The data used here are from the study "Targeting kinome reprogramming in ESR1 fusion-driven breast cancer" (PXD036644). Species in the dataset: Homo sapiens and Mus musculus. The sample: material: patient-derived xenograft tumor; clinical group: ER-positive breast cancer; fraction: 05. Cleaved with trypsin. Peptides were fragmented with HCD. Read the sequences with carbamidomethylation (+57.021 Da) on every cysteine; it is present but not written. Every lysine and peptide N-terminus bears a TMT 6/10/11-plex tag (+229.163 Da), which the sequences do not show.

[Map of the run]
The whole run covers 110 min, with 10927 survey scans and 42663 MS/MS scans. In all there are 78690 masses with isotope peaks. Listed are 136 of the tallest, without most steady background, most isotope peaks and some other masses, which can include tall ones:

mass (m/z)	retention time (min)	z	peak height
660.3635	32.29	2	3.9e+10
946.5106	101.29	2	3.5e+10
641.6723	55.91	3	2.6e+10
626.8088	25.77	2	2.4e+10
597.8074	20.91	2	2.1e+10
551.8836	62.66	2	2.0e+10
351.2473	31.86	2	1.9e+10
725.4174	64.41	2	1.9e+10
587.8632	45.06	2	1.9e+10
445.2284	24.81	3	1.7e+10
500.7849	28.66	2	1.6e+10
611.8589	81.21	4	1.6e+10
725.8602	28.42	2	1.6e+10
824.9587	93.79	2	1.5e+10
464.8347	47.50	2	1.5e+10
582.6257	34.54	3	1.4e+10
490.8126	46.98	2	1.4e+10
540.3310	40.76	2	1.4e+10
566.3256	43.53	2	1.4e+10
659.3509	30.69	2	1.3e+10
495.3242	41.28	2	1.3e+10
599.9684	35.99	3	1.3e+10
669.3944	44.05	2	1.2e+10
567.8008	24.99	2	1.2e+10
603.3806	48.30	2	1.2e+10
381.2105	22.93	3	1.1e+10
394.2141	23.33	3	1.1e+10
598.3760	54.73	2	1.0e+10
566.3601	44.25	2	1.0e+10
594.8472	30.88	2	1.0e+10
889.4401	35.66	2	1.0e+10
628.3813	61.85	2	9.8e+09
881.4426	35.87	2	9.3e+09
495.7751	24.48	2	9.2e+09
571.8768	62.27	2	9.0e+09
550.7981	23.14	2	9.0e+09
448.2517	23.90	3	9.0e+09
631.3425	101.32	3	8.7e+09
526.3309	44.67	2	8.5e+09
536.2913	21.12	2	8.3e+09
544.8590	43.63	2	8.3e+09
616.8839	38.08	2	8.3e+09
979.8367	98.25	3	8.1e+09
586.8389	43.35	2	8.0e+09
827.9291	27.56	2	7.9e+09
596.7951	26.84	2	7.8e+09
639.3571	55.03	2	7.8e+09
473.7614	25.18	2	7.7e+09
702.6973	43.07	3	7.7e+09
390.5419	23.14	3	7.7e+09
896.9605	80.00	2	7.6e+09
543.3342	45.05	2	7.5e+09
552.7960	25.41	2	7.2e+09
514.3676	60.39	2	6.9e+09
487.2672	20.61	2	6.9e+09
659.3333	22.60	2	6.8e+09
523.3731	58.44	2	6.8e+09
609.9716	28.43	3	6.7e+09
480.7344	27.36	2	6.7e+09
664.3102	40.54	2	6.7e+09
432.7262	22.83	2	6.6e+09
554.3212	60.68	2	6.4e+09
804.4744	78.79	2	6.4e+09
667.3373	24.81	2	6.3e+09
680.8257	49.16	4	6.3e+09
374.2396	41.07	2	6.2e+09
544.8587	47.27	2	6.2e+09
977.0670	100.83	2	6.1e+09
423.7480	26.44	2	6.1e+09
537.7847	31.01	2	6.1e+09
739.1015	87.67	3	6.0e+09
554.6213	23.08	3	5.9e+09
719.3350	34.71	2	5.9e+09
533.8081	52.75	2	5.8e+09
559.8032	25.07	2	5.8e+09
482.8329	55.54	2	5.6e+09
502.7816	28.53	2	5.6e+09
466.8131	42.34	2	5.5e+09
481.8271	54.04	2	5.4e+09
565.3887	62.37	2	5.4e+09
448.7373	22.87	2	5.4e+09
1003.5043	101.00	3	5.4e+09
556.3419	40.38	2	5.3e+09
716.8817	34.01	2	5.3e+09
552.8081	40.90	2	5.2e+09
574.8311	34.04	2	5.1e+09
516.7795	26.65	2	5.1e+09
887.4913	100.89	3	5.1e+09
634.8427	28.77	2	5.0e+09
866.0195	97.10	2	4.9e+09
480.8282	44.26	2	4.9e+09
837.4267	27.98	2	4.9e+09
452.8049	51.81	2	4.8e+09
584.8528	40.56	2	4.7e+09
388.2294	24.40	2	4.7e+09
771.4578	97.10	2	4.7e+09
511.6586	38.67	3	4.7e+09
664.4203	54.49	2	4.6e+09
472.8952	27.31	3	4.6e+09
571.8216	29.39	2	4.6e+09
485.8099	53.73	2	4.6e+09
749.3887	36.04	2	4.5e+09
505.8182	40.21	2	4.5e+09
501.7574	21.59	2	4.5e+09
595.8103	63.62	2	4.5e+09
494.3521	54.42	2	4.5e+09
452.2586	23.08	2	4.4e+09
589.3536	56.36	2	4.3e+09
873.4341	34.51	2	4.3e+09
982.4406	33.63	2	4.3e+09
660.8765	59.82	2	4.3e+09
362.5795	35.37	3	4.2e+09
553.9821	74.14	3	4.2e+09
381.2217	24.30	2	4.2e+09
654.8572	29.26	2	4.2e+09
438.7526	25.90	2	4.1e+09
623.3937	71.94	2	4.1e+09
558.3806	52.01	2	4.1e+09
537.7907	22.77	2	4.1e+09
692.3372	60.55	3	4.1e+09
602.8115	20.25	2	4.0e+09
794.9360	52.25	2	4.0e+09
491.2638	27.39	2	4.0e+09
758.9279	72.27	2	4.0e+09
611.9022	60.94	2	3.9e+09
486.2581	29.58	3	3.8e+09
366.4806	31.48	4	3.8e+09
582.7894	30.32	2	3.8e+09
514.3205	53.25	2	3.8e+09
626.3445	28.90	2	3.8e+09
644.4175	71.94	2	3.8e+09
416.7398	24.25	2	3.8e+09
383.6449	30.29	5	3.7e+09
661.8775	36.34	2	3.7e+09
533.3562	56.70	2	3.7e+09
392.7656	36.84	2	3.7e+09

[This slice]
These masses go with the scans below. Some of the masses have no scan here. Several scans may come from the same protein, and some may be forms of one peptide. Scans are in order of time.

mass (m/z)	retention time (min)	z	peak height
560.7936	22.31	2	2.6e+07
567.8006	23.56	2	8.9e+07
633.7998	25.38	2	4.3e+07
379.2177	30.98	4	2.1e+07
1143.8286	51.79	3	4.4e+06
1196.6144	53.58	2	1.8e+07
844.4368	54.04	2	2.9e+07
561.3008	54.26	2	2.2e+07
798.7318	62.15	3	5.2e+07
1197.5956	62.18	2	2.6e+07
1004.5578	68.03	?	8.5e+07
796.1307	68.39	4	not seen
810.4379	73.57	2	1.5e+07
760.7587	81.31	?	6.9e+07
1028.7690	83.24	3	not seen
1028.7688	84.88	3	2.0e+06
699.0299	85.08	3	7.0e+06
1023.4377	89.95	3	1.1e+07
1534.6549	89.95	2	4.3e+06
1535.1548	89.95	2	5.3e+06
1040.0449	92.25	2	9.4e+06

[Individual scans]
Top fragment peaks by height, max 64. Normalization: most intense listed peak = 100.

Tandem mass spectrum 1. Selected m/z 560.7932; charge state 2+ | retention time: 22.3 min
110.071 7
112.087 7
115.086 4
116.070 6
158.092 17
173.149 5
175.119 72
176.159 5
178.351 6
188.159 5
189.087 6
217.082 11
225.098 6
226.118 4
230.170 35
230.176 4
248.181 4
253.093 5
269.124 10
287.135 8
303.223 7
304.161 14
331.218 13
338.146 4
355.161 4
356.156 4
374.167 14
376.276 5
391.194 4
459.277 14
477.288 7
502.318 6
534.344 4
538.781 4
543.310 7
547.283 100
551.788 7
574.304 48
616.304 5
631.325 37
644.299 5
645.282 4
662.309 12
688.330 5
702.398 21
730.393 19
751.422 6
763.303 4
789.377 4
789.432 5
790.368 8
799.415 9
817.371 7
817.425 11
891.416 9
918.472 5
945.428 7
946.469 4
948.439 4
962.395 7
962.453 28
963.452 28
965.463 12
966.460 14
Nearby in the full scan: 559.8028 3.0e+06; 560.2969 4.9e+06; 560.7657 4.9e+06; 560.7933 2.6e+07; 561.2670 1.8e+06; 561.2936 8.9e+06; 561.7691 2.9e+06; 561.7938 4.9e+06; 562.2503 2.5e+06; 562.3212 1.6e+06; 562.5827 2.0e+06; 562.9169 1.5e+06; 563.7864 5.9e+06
Match: TQN(deam)GVSER
Match probability: 0.99
Source protein: Disabled homolog 2 (Dab2, P98078, Mus musculus)
Ions assigned: 175.119 y1 | 304.161 y2 | 391.194 y3 | 547.283 y5 | 662.309 y6 | 790.368 y7 | 331.218 b1 | 459.277 b2 | 574.304 b3 | 631.325 b4 | 730.393 b5 | 817.425 b6 | 946.469 b7 | 158.092 y1-NH3 | 287.135 y2-NH3 | 374.167 y3-NH3 | 644.299 y6-H2O | 645.282 y6-NH3 | 799.415 b6-H2O | 303.223 a1 | 702.398 a5 | 789.432 a6 | 918.472 a7 | 551.788 precursor-H2O++ | 189.087 int SE-CO | 217.082 int SE | 112.087 immonium R-NH3 | 230.170 tag ion

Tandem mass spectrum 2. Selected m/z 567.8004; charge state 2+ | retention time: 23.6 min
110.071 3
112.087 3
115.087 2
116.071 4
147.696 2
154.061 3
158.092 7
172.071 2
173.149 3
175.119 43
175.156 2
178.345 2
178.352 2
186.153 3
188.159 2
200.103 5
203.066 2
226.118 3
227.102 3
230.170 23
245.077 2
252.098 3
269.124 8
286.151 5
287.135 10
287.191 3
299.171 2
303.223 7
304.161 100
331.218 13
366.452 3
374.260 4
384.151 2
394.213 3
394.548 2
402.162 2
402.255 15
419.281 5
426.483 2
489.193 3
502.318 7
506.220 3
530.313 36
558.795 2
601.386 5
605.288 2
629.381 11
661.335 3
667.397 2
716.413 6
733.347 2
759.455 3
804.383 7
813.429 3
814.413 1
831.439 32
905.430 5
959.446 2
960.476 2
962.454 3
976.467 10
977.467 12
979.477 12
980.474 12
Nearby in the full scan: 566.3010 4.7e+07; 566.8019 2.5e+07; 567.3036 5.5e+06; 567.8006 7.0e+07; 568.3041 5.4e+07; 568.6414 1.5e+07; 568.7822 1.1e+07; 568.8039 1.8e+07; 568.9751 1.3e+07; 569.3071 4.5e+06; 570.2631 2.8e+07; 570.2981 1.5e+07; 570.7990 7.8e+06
Match: TAQVSDER
Match probability: 0.99
Source protein: Replication factor C subunit 1 (RFC1, P35251)
Ions assigned: 175.119 y1 | 304.161 y2 | 506.220 y4 | 605.288 y5 | 733.347 y6 | 804.383 y7 | 331.218 b1 | 402.255 b2 | 530.313 b3 | 629.381 b4 | 716.413 b5 | 831.439 b6 | 960.476 b7 | 158.092 y1-NH3 | 286.151 y2-H2O | 287.135 y2-NH3 | 402.162 y3-NH3 | 489.193 y4-NH3 | 813.429 b6-H2O | 814.413 b6-NH3 | 303.223 a1 | 374.260 a2 | 502.318 a3 | 601.386 a4 | 558.795 precursor-H2O++ | 200.103 int AQ | 203.066 int SD | 245.077 int DE | 299.171 int AQV | 112.087 immonium R-NH3 | 230.170 tag ion

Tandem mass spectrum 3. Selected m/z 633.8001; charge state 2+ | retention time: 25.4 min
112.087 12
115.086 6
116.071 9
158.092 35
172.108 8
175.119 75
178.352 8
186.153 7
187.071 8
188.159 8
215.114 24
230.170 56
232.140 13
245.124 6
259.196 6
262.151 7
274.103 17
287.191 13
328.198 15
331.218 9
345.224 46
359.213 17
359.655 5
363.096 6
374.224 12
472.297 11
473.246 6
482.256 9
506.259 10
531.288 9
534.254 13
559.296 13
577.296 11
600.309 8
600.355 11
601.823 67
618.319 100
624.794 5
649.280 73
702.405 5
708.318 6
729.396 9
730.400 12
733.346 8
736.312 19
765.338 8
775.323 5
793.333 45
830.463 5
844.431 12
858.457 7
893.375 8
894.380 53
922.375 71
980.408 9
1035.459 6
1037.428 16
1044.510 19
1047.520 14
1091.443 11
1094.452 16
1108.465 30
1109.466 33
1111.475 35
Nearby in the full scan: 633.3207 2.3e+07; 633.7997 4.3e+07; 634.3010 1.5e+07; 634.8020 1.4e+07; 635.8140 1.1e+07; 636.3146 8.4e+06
Match: GSCDSGELGR
Match probability: 0.99
Source protein: Iron-responsive element-binding protein 2 (IREB2, P48200)
Ions assigned: 175.119 y1 | 232.140 y2 | 345.224 y3 | 531.288 y5 | 618.319 y6 | 733.346 y7 | 893.375 y8 | 980.408 y9 | 287.191 b1 | 374.224 b2 | 534.254 b3 | 649.280 b4 | 736.312 b5 | 793.333 b6 | 922.375 b7 | 1035.459 b8 | 158.092 y1-NH3 | 215.114 y2-NH3 | 328.198 y3-NH3 | 600.309 y6-H2O | 775.323 b6-H2O | 259.196 a1 | 506.259 a3 | 708.318 a5 | 765.338 a6 | 894.380 a7 | 624.794 precursor-H2O++ | 187.071 int GE | 274.103 int SGE | 363.096 int SCD | 112.087 immonium R-NH3 | 230.170 tag ion

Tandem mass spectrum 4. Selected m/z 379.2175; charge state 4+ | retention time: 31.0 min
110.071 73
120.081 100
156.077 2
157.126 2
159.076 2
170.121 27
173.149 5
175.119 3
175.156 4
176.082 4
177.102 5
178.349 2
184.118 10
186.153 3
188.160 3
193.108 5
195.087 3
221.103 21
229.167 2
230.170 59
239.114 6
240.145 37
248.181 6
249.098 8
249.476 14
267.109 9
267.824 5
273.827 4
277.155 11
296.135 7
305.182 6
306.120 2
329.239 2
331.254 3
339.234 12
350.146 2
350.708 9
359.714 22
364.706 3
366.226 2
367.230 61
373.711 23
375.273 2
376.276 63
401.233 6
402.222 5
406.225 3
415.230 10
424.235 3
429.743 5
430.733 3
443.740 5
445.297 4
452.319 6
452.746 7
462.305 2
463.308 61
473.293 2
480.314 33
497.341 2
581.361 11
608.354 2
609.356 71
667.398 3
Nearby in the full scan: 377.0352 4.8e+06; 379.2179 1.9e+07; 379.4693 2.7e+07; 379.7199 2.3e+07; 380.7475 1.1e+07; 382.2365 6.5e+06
Match: HLEHTGFSK
Match probability: 0.99
Source protein: Iron-responsive element-binding protein 2 (IREB2, P48200)
Ions assigned: 376.276 y1 | 463.308 y2 | 667.398 y4 | 367.230 b1 | 184.118 b1++ | 480.314 b2 | 609.356 b3 | 305.182 b3++ | 373.711 b4++ | 249.476 b4+++ | 424.235 b5++ | 452.746 b6++ | 445.297 y2-H2O | 462.305 b2-H2O | 364.706 b4-H2O++ | 415.230 b5-H2O++ | 443.740 b6-H2O++ | 339.234 a1 | 452.319 a2 | 581.361 a3 | 159.076 int TG | 221.103 int HT-H2O | 239.114 int HT | 249.098 int EH-H2O | 267.109 int EH | 296.135 int HTG | 110.071 immonium H | 120.081 immonium F | 230.170 tag ion

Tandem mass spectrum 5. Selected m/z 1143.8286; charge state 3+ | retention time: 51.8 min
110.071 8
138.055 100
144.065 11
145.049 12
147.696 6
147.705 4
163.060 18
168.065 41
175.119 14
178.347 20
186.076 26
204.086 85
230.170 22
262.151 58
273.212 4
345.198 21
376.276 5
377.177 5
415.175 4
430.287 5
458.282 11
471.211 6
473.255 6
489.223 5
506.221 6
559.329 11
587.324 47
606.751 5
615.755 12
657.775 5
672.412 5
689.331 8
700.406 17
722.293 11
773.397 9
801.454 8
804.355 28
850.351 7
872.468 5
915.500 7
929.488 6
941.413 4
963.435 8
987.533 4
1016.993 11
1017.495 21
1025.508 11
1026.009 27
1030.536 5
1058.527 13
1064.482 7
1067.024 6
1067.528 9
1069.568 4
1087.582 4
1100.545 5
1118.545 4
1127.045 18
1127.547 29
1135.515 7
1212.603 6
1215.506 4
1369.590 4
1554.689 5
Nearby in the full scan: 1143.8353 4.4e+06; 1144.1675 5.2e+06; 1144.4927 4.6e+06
Match: DLEITN(HexNAc2Hex6)ATLQSEEDSR via the M+1 peak
Match probability: 0.90
Source protein: Endoplasmic reticulum aminopeptidase 2 (ERAP2, Q6P179)
Ions assigned: 175.119 y1 | 262.151 y2 | 377.177 y3 | 506.221 y4 | 722.293 y6 | 850.351 y7 | 963.435 y8 | 1064.482 y9 | 1135.515 y10 | 345.198 b1 | 458.282 b2 | 587.324 b3 | 700.406 b4 | 801.454 b5 | 915.500 b6 | 1087.582 b8 | 1069.568 b8-H2O | 430.287 a2 | 559.329 a3 | 672.412 a4 | 138.055 HexNAc fragment | 144.065 HexNAc fragment | 168.065 HexNAc-2H2O | 186.076 HexNAc-H2O | 204.086 HexNAc | 1025.508 Y0++ | 1127.045 Y1++ | 230.170 tag ion | 1026.009 Y0++ isotope | 1127.547 Y1++ isotope

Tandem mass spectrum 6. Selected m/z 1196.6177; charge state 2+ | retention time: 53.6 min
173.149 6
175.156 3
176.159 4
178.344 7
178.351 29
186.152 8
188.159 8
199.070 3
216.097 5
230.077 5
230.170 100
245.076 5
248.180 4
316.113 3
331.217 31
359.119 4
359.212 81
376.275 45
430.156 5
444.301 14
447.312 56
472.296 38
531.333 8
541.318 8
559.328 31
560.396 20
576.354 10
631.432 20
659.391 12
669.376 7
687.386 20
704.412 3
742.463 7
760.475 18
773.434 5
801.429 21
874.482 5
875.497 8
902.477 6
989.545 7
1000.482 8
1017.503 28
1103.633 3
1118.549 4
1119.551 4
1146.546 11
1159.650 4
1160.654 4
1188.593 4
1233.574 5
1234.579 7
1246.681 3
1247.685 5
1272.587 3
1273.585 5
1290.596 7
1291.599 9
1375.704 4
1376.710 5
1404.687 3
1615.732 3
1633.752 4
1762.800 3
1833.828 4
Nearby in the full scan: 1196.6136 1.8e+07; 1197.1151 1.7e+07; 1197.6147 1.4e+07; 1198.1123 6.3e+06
Match: ELSQNTDESGLNDEAIAK
Match probability: 0.99
Source protein: Replication factor C subunit 1 (RFC1, P35251)
Ions assigned: 376.275 y1 | 447.312 y2 | 560.396 y3 | 631.432 y4 | 760.475 y5 | 875.497 y6 | 989.545 y7 | 1159.650 y9 | 1246.681 y10 | 359.212 b1 | 472.296 b2 | 559.328 b3 | 687.386 b4 | 801.429 b5 | 902.477 b6 | 1017.503 b7 | 1146.546 b8 | 1233.574 b9 | 1290.596 b10 | 742.463 y5-H2O | 541.318 b3-H2O | 669.376 b4-H2O | 1000.482 b7-NH3 | 1272.587 b10-H2O | 1615.732 b13-NH3 | 331.217 a1 | 444.301 a2 | 531.333 a3 | 659.391 a4 | 773.434 a5 | 874.482 a6 | 1118.549 a8 | 216.097 int SQ | 230.077 int ND | 245.076 int DE | 316.113 int DEA | 359.119 int NDE | 430.156 int NDEA | 230.170 tag ion | 1119.551 a8 isotope | 1160.654 y9 isotope | 1234.579 b9 isotope | 1247.685 y10 isotope | 1291.599 b10 isotope

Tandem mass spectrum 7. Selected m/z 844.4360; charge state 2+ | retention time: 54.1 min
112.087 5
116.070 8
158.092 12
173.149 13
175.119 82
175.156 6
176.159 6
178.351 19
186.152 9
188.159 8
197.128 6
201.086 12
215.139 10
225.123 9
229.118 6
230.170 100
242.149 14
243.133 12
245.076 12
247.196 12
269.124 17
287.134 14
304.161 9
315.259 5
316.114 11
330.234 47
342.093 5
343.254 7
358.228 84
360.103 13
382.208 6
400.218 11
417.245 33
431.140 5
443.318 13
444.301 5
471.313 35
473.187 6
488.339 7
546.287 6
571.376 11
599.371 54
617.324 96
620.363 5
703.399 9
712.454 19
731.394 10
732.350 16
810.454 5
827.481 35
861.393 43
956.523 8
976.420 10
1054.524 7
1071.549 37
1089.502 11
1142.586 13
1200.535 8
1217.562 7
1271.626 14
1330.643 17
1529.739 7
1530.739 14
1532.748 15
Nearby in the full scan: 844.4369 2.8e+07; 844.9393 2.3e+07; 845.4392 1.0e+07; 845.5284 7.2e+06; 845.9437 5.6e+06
Match: QLQLDEDAELER
Match probability: 0.99
Source protein: Replication factor C subunit 1 (RFC1, P35251)
Ions assigned: 175.119 y1 | 304.161 y2 | 417.245 y3 | 546.287 y4 | 617.324 y5 | 732.350 y6 | 861.393 y7 | 976.420 y8 | 1089.502 y9 | 1217.562 y10 | 1330.643 y11 | 358.228 b1 | 471.313 b2 | 599.371 b3 | 712.454 b4 | 827.481 b5 | 956.523 b6 | 1071.549 b7 | 1142.586 b8 | 1271.626 b9 | 158.092 y1-NH3 | 287.134 y2-NH3 | 400.218 y3-NH3 | 1200.535 y10-NH3 | 810.454 b5-NH3 | 1054.524 b7-NH3 | 330.234 a1 | 443.318 a2 | 571.376 a3 | 201.086 int AE | 215.139 int EL-CO | 225.123 int EL-H2O | 229.118 int LD | 242.149 int LQ | 243.133 int EL | 245.076 int DE | 316.114 int EDA | 342.093 int DED-H2O | 360.103 int DED | 431.140 int DEDA | 473.187 int LDED | 112.087 immonium R-NH3 | 230.170 tag ion

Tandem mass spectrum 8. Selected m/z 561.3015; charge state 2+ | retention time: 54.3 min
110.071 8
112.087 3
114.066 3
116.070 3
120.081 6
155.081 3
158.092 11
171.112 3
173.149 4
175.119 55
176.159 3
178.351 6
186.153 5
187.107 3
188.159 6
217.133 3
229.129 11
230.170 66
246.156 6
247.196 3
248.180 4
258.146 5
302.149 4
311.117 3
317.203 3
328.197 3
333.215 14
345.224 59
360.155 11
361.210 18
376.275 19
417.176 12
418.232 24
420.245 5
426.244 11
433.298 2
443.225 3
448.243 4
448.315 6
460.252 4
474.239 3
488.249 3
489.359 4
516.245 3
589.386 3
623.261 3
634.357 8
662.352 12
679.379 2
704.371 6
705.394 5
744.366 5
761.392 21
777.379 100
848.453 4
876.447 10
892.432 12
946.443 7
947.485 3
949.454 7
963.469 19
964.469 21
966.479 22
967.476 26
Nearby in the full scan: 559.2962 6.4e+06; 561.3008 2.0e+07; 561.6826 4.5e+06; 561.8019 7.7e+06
Match: MGPFDVAR
Match probability: 0.99
Source protein: Replication factor C subunit 1 (RFC1, P35251)
Ions assigned: 175.119 y1 | 246.156 y2 | 345.224 y3 | 460.252 y4 | 704.371 y6 | 761.392 y7 | 361.210 b1 | 418.232 b2 | 662.352 b4 | 777.379 b5 | 876.447 b6 | 947.485 b7 | 158.092 y1-NH3 | 229.129 y2-NH3 | 328.197 y3-NH3 | 443.225 y4-NH3 | 744.366 y7-NH3 | 333.215 a1 | 634.357 a4 | 848.453 a6 | 155.081 int GP | 171.112 int VA | 302.149 int GPF | 360.155 int PFD | 417.176 int GPFD | 112.087 immonium R-NH3 | 120.081 immonium F | 230.170 tag ion

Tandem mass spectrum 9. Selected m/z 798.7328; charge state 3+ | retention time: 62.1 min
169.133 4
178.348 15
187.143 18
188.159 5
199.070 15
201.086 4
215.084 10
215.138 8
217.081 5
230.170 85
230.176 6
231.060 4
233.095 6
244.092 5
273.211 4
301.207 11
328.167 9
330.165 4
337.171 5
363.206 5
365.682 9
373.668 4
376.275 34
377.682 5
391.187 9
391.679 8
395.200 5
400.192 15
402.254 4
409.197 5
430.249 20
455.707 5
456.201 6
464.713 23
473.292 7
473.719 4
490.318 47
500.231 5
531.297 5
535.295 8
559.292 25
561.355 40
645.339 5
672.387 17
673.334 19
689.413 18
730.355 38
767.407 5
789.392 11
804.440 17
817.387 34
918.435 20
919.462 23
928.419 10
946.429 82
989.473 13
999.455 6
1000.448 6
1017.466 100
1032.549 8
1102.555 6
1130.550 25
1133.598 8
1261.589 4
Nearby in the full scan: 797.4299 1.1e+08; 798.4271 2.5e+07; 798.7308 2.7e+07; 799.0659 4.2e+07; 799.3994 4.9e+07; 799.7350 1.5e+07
Match: AEENGSEALMTLDDQANK
Match probability: 0.99
Source protein: Disabled homolog 2 (Dab2, P98078, Mus musculus)
Ions assigned: 376.275 y1 | 490.318 y2 | 561.355 y3 | 689.413 y4 | 804.440 y5 | 919.462 y6 | 1032.549 y7 | 1133.598 y8 | 301.207 b1 | 430.249 b2 | 559.292 b3 | 673.334 b4 | 730.355 b5 | 817.387 b6 | 946.429 b7 | 1017.466 b8 | 1130.550 b9 | 1261.589 b10 | 473.292 y2-NH3 | 672.387 y4-NH3 | 928.419 b7-H2O | 999.455 b8-H2O | 1000.448 b8-NH3 | 273.211 a1 | 402.254 a2 | 531.297 a3 | 645.339 a4 | 789.392 a6 | 918.435 a7 | 989.473 a8 | 1102.555 a9 | 187.143 int TL-CO | 199.070 int SE-H2O | 201.086 int EA | 215.084 int MT-H2O | 215.138 int TL | 217.081 int SE | 231.060 int DD | 233.095 int MT | 244.092 int EN | 330.165 int TLD | 230.170 tag ion

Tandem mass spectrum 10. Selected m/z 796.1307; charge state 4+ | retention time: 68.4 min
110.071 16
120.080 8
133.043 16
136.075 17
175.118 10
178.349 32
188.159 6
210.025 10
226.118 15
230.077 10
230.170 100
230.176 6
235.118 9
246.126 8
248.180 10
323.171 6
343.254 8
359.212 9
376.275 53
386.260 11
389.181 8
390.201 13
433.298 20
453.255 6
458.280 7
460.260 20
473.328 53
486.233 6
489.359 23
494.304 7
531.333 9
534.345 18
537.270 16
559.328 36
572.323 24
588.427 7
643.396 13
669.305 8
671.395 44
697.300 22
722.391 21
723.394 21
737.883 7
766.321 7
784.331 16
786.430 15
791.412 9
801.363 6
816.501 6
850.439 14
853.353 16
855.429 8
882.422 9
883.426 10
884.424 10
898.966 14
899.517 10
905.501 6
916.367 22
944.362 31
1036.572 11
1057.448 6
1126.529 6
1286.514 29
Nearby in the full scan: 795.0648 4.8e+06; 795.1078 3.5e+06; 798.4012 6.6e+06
Match: CFCSCINDVPPQYFQHLDHTGK
Match probability: 0.99
Source protein: Protein transport protein Sec24C (SEC24C, P53992)
Ions assigned: 376.275 y1 | 433.298 y2 | 534.345 y3 | 786.430 y5 | 899.517 y6 | 1036.572 y7 | 737.883 y10++ | 850.439 y12++ | 898.966 y13++ | 882.422 y20+++ | 390.201 b1 | 537.270 b2 | 697.300 b3 | 784.331 b4 | 944.362 b5 | 1057.448 b6 | 1286.514 b8 | 766.321 b4-H2O | 669.305 a3 | 916.367 a5 | 323.171 int PPQ | 389.181 int PQY | 486.233 int PPQY | 801.363 int PQYFQH | 110.071 immonium H | 120.080 immonium F | 133.043 immonium C(cam) | 136.075 immonium Y | 230.170 tag ion

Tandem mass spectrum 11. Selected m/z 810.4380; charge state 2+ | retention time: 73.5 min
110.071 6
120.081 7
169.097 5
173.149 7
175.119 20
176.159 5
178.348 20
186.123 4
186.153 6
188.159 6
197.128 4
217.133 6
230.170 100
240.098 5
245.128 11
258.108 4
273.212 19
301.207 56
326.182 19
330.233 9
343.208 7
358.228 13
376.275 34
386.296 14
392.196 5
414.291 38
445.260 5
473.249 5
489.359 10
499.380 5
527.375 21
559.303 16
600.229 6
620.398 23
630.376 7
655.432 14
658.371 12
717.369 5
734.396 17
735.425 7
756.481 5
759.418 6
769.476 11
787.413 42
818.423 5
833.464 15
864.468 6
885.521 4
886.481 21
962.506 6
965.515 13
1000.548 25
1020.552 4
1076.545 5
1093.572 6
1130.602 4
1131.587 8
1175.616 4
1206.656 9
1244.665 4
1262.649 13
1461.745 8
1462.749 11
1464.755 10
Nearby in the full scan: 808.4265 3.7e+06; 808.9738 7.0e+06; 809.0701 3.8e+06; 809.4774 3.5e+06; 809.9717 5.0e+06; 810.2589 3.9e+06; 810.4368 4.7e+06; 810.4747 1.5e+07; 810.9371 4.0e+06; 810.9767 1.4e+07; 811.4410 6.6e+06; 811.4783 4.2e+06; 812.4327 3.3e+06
Match: QSNVEVPFFPAR
Match probability: 0.99
Source protein: Iron-responsive element-binding protein 2 (IREB2, P48200)
Ions assigned: 175.119 y1 | 343.208 y3 | 734.396 y6 | 833.464 y7 | 962.506 y8 | 1175.616 y10 | 1262.649 y11 | 358.228 b1 | 445.260 b2 | 559.303 b3 | 658.371 b4 | 787.413 b5 | 886.481 b6 | 1130.602 b8 | 326.182 y3-NH3 | 473.249 y4-NH3 | 717.369 y6-NH3 | 965.515 b7-H2O | 330.233 a1 | 630.376 a4 | 759.418 a5 | 392.196 int PFF | 120.081 immonium F | 230.170 tag ion

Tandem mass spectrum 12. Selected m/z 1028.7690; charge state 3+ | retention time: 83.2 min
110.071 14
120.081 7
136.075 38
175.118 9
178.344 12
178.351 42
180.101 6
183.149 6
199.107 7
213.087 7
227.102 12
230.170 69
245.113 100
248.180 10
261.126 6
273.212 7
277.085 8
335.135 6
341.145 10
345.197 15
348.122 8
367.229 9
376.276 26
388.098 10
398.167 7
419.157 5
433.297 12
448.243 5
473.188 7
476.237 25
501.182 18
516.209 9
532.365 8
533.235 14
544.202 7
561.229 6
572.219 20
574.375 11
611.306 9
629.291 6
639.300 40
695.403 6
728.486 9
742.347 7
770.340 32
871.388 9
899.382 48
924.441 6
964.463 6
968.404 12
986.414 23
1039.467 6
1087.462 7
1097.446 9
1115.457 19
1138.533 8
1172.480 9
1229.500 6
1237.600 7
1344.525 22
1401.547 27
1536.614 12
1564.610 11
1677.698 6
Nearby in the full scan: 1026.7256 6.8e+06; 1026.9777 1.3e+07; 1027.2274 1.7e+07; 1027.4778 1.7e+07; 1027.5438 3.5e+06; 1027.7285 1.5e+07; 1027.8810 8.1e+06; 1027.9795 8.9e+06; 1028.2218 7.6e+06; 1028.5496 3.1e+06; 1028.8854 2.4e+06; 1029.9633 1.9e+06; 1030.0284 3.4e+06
Match: DMYMESEGGDGYLAPENGYLM(ox)EAAPE
Match probability: 0.99
Source protein: U1 small nuclear ribonucleoprotein 70 kDa (SNRNP70, P08621)
Ions assigned: 245.113 y2 | 345.197 b1 | 476.237 b2 | 639.300 b3 | 770.340 b4 | 899.382 b5 | 986.414 b6 | 1115.457 b7 | 1172.480 b8 | 1229.500 b9 | 1344.525 b10 | 1401.547 b11 | 1564.610 b12 | 1677.698 b13 | 227.102 y2-H2O | 968.404 b6-H2O | 1097.446 b7-H2O | 448.243 a2 | 611.306 a3 | 742.347 a4 | 871.388 a5 | 1087.462 a7 | 1536.614 a12 | 261.126 int LM(ox) | 277.085 int M(ox)E | 335.135 int NGY | 341.145 int PEN | 348.122 int MES | 398.167 int PENG | 419.157 int M(ox)EAA | 561.229 int PENGY | 136.075 immonium Y | 230.170 tag ion

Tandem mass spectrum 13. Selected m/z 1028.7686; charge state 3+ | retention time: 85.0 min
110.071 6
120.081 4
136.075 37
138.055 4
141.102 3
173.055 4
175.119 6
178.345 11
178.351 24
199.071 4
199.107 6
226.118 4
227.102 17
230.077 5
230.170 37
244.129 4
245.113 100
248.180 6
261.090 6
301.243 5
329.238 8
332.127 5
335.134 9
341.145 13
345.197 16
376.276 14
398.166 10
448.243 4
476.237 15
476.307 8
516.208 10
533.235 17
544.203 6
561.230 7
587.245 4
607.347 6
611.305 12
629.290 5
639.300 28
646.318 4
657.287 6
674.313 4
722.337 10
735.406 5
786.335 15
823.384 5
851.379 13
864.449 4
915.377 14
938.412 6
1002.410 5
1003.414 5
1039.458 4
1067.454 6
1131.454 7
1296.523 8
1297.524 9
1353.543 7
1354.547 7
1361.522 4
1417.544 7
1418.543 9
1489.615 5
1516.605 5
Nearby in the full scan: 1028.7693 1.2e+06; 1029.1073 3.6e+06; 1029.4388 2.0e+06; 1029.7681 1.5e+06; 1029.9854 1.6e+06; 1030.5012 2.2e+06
Same precursor as scan 12, but 2 min later. A modification may sit on another residue here, which would move the fragments between the two sites. Recurring here: that scan's b1, b2, b3 and y2.
Match: DMYM(ox)ESEGGDGYLAPENGYLMEAAPE
Match probability: 0.90
Source protein: U1 small nuclear ribonucleoprotein 70 kDa (SNRNP70, P08621)
Ions assigned: 245.113 y2 | 345.197 b1 | 476.237 b2 | 639.300 b3 | 786.335 b4 | 915.377 b5 | 1002.410 b6 | 1131.454 b7 | 1417.544 b11 | 227.102 y2-H2O | 722.337 b4-CH4SO | 851.379 b5-CH4SO | 938.412 b6-CH4SO | 1067.454 b7-CH4SO | 1296.523 b10-CH4SO | 1353.543 b11-CH4SO | 1516.605 b12-CH4SO | 448.243 a2 | 611.305 a3 | 173.055 int GD | 230.077 int GGD | 261.090 int ME | 332.127 int MEA | 335.134 int NGY | 341.145 int PEN | 398.166 int PENG | 561.230 int PENGY | 674.313 int PENGYL | 136.075 immonium Y | 230.170 tag ion | 1003.414 b6 isotope | 1297.524 b10-CH4SO isotope | 1354.547 b11-CH4SO isotope | 1418.543 b11 isotope

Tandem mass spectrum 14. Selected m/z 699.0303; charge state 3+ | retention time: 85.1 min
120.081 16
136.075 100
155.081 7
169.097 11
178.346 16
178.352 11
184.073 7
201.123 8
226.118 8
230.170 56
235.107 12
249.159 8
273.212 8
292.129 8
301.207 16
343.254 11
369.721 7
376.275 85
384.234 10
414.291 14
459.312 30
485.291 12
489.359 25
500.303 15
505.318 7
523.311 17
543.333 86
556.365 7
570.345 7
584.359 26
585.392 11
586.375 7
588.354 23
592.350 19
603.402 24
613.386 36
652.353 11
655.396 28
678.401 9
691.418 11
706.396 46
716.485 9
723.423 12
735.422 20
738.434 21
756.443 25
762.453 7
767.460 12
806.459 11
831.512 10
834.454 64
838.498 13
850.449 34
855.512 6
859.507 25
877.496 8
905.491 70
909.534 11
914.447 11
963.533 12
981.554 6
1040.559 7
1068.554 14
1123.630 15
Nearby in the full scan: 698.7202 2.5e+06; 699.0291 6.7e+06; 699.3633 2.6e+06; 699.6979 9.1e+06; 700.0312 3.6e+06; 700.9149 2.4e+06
Match: LAEYQAYIDFEM(ox)K
Match probability: 0.99
Source protein: Spliceosome associated factor 3, U4/U6 recycling protein (SART3, Q15020)
Ions assigned: 376.275 y1 | 523.311 y2 | 652.353 y3 | 914.447 y5 | 343.254 b1 | 414.291 b2 | 543.333 b3 | 706.396 b4 | 834.454 b5 | 905.491 b6 | 1068.554 b7 | 459.312 y2-CH4SO | 588.354 y3-CH4SO | 735.422 y4-CH4SO | 850.449 y5-CH4SO | 963.533 y6-CH4SO | 678.401 a4 | 806.459 a5 | 877.496 a6 | 1040.559 a7 | 235.107 int AY | 292.129 int YQ | 120.081 immonium F | 136.075 immonium Y | 230.170 tag ion

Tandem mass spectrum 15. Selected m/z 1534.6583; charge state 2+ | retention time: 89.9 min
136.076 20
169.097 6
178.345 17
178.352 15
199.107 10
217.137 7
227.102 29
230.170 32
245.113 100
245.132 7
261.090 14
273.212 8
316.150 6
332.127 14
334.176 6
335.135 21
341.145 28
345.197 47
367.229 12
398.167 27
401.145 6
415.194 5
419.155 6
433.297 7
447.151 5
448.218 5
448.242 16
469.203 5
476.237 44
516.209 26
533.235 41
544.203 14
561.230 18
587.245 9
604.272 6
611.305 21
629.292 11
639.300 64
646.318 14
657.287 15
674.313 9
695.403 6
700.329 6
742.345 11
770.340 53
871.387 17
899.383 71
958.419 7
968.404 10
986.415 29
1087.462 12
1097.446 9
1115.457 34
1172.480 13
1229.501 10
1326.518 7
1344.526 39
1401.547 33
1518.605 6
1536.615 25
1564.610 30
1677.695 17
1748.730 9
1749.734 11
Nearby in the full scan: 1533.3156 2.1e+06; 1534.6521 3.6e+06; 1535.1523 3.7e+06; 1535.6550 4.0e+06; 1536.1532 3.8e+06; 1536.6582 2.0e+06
Relative to scan 13, this peptide measures about 15.98 Da lighter. Recurring here: scan 13's b1, b2, b3 and y2. Moved by the same mass: that scan's b4 to 770.340, b5 to 899.383, b6 to 986.415, b7 to 1115.457, b11 to 1401.547.
Match: DMYMESEGGDGYLAPENGYLMEAAPE
Match probability: 0.99
Source protein: U1 small nuclear ribonucleoprotein 70 kDa (SNRNP70, P08621)
Ions assigned: 245.113 y2 | 316.150 y3 | 345.197 b1 | 476.237 b2 | 639.300 b3 | 770.340 b4 | 899.383 b5 | 986.415 b6 | 1115.457 b7 | 1172.480 b8 | 1229.501 b9 | 1344.526 b10 | 1401.547 b11 | 1564.610 b12 | 1677.695 b13 | 1748.730 b14 | 227.102 y2-H2O | 742.345 y7-H2O | 968.404 b6-H2O | 1097.446 b7-H2O | 1326.518 b10-H2O | 448.242 a2 | 611.305 a3 | 871.387 a5 | 958.419 a6 | 1087.462 a7 | 1536.615 a12 | 169.097 int AP | 217.137 int LM-CO | 245.132 int LM | 261.090 int ME | 332.127 int MEA | 334.176 int GYL | 335.135 int NGY | 341.145 int PEN | 398.167 int PENG | 448.218 int NGYL | 561.230 int PENGY | 674.313 int PENGYL | 136.076 immonium Y | 230.170 tag ion | 1749.734 b14 isotope

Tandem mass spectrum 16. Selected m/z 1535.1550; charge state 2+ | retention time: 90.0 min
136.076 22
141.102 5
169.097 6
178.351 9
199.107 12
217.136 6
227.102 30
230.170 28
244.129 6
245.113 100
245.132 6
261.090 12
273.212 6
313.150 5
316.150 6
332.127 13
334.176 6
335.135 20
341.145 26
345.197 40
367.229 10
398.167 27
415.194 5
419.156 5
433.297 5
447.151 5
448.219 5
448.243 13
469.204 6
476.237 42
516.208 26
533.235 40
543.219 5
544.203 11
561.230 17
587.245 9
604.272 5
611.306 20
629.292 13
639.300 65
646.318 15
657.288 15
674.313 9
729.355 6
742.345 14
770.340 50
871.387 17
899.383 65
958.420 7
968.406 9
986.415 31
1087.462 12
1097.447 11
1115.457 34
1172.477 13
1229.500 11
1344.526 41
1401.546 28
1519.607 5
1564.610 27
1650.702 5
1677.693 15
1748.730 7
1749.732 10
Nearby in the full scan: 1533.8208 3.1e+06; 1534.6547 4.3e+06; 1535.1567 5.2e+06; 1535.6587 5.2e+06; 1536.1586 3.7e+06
Match: DMYMESEGGDGYLAPENGYLMEAAPE via the M+1 peak
Match probability: 0.90
Could also be: DMYMESEGGDGYLAPEN(deam)GYLMEAAPE - 0.10
The extra dalton could be deamidation or an isotope peak.
Source protein: U1 small nuclear ribonucleoprotein 70 kDa (SNRNP70, P08621)
Ions assigned (top candidate): 245.113 y2 | 316.150 y3 | 345.197 b1 | 476.237 b2 | 639.300 b3 | 770.340 b4 | 899.383 b5 | 986.415 b6 | 1115.457 b7 | 1172.477 b8 | 1229.500 b9 | 1344.526 b10 | 1401.546 b11 | 1564.610 b12 | 1677.693 b13 | 1748.730 b14 | 227.102 y2-H2O | 742.345 y7-H2O | 968.406 b6-H2O | 1097.447 b7-H2O | 448.243 a2 | 611.306 a3 | 871.387 a5 | 958.420 a6 | 1087.462 a7 | 141.102 int AP-CO | 169.097 int AP | 217.136 int LM-CO | 245.132 int LM | 261.090 int ME | 332.127 int MEA | 334.176 int GYL | 335.135 int NGY | 341.145 int PEN | 398.167 int PENG | 448.219 int NGYL | 561.230 int PENGY | 674.313 int PENGYL | 136.076 immonium Y | 230.170 tag ion | 1749.732 b14 isotope

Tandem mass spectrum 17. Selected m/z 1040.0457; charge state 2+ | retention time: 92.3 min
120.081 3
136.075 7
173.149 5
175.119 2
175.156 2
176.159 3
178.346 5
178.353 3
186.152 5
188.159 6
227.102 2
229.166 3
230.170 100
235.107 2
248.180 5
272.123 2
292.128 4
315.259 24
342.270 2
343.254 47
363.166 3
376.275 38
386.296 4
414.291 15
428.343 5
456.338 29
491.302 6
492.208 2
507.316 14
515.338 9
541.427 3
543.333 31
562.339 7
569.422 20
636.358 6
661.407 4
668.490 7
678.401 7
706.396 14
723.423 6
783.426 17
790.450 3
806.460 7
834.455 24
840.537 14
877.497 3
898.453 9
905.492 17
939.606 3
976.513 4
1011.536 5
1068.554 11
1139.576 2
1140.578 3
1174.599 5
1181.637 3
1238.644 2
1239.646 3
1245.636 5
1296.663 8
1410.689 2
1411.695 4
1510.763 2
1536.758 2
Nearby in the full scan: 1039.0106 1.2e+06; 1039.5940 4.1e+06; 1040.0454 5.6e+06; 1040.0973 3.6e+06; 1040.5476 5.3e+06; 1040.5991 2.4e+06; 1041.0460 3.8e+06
Relative to scan 14, the neutral mass is about 15.99 Da lighter. The peaks in common include that scan's b1, b2, b3, b4, b5, b6, b7 and y1. Shifted by that mass: that scan's y2 to 507.316, y3 to 636.358, y5 to 898.453.
Match: LAEYQAYIDFEMK
Match probability: 0.99
Source protein: Spliceosome associated factor 3, U4/U6 recycling protein (SART3, Q15020)
Ions assigned: 376.275 y1 | 507.316 y2 | 636.358 y3 | 783.426 y4 | 898.453 y5 | 1011.536 y6 | 1174.599 y7 | 1245.636 y8 | 1536.758 y10 | 343.254 b1 | 414.291 b2 | 543.333 b3 | 706.396 b4 | 834.455 b5 | 905.492 b6 | 1068.554 b7 | 1181.637 b8 | 1296.663 b9 | 315.259 a1 | 386.296 a2 | 515.338 a3 | 678.401 a4 | 806.460 a5 | 877.497 a6 | 235.107 int AY | 292.128 int YQ | 363.166 int YQA | 492.208 int AEYQ | 120.081 immonium F | 136.075 immonium Y | 230.170 tag ion

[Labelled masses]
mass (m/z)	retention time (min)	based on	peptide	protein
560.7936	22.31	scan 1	TQN(deam)GVSER	Dab2
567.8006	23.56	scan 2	TAQVSDER	RFC1
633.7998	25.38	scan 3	GSCDSGELGR	IREB2
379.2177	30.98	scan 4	HLEHTGFSK	IREB2
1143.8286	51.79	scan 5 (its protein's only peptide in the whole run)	DLEITN(HexNAc2Hex6)ATLQSEEDSR via the M+1 peak	ERAP2 (rests on one peptide)
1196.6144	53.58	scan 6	ELSQNTDESGLNDEAIAK	RFC1
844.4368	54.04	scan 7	QLQLDEDAELER	RFC1
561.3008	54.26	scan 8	MGPFDVAR	RFC1
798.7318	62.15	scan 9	AEENGSEALMTLDDQANK	Dab2
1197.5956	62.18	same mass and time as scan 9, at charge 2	AEENGSEALMTLDDQANK	Dab2
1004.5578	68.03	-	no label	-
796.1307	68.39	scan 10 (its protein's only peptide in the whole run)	CFCSCINDVPPQYFQHLDHTGK	SEC24C (rests on one peptide)
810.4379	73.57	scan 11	QSNVEVPFFPAR	IREB2
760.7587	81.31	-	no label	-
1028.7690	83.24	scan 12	DMYMESEGGDGYLAPENGYLM(ox)EAAPE	SNRNP70
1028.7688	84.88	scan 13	DMYM(ox)ESEGGDGYLAPENGYLMEAAPE	SNRNP70
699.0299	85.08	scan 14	LAEYQAYIDFEM(ox)K	SART3
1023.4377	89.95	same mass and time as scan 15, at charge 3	DMYMESEGGDGYLAPENGYLMEAAPE	SNRNP70
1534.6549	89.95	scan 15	DMYMESEGGDGYLAPENGYLMEAAPE	SNRNP70
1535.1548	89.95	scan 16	DMYMESEGGDGYLAPENGYLMEAAPE via the M+1 peak	SNRNP70
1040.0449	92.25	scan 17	LAEYQAYIDFEMK	SART3

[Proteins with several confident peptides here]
- Scans 1 and 9: 2 peptides of Disabled homolog 2 (Dab2, P98078, Mus musculus). These scans cover residues 188-205 and 377-384 of its 766 residues.
- Scans 2, 6, 7 and 8: 4 peptides of Replication factor C subunit 1 (RFC1, P35251). These scans cover residues 188-217, 272-279 and 846-853 of its 1148 residues.
- Scans 3, 4 and 11: 3 peptides of Iron-responsive element-binding protein 2 (IREB2, P48200). These scans cover residues 73-84, 176-185 and 394-402 of its 963 residues.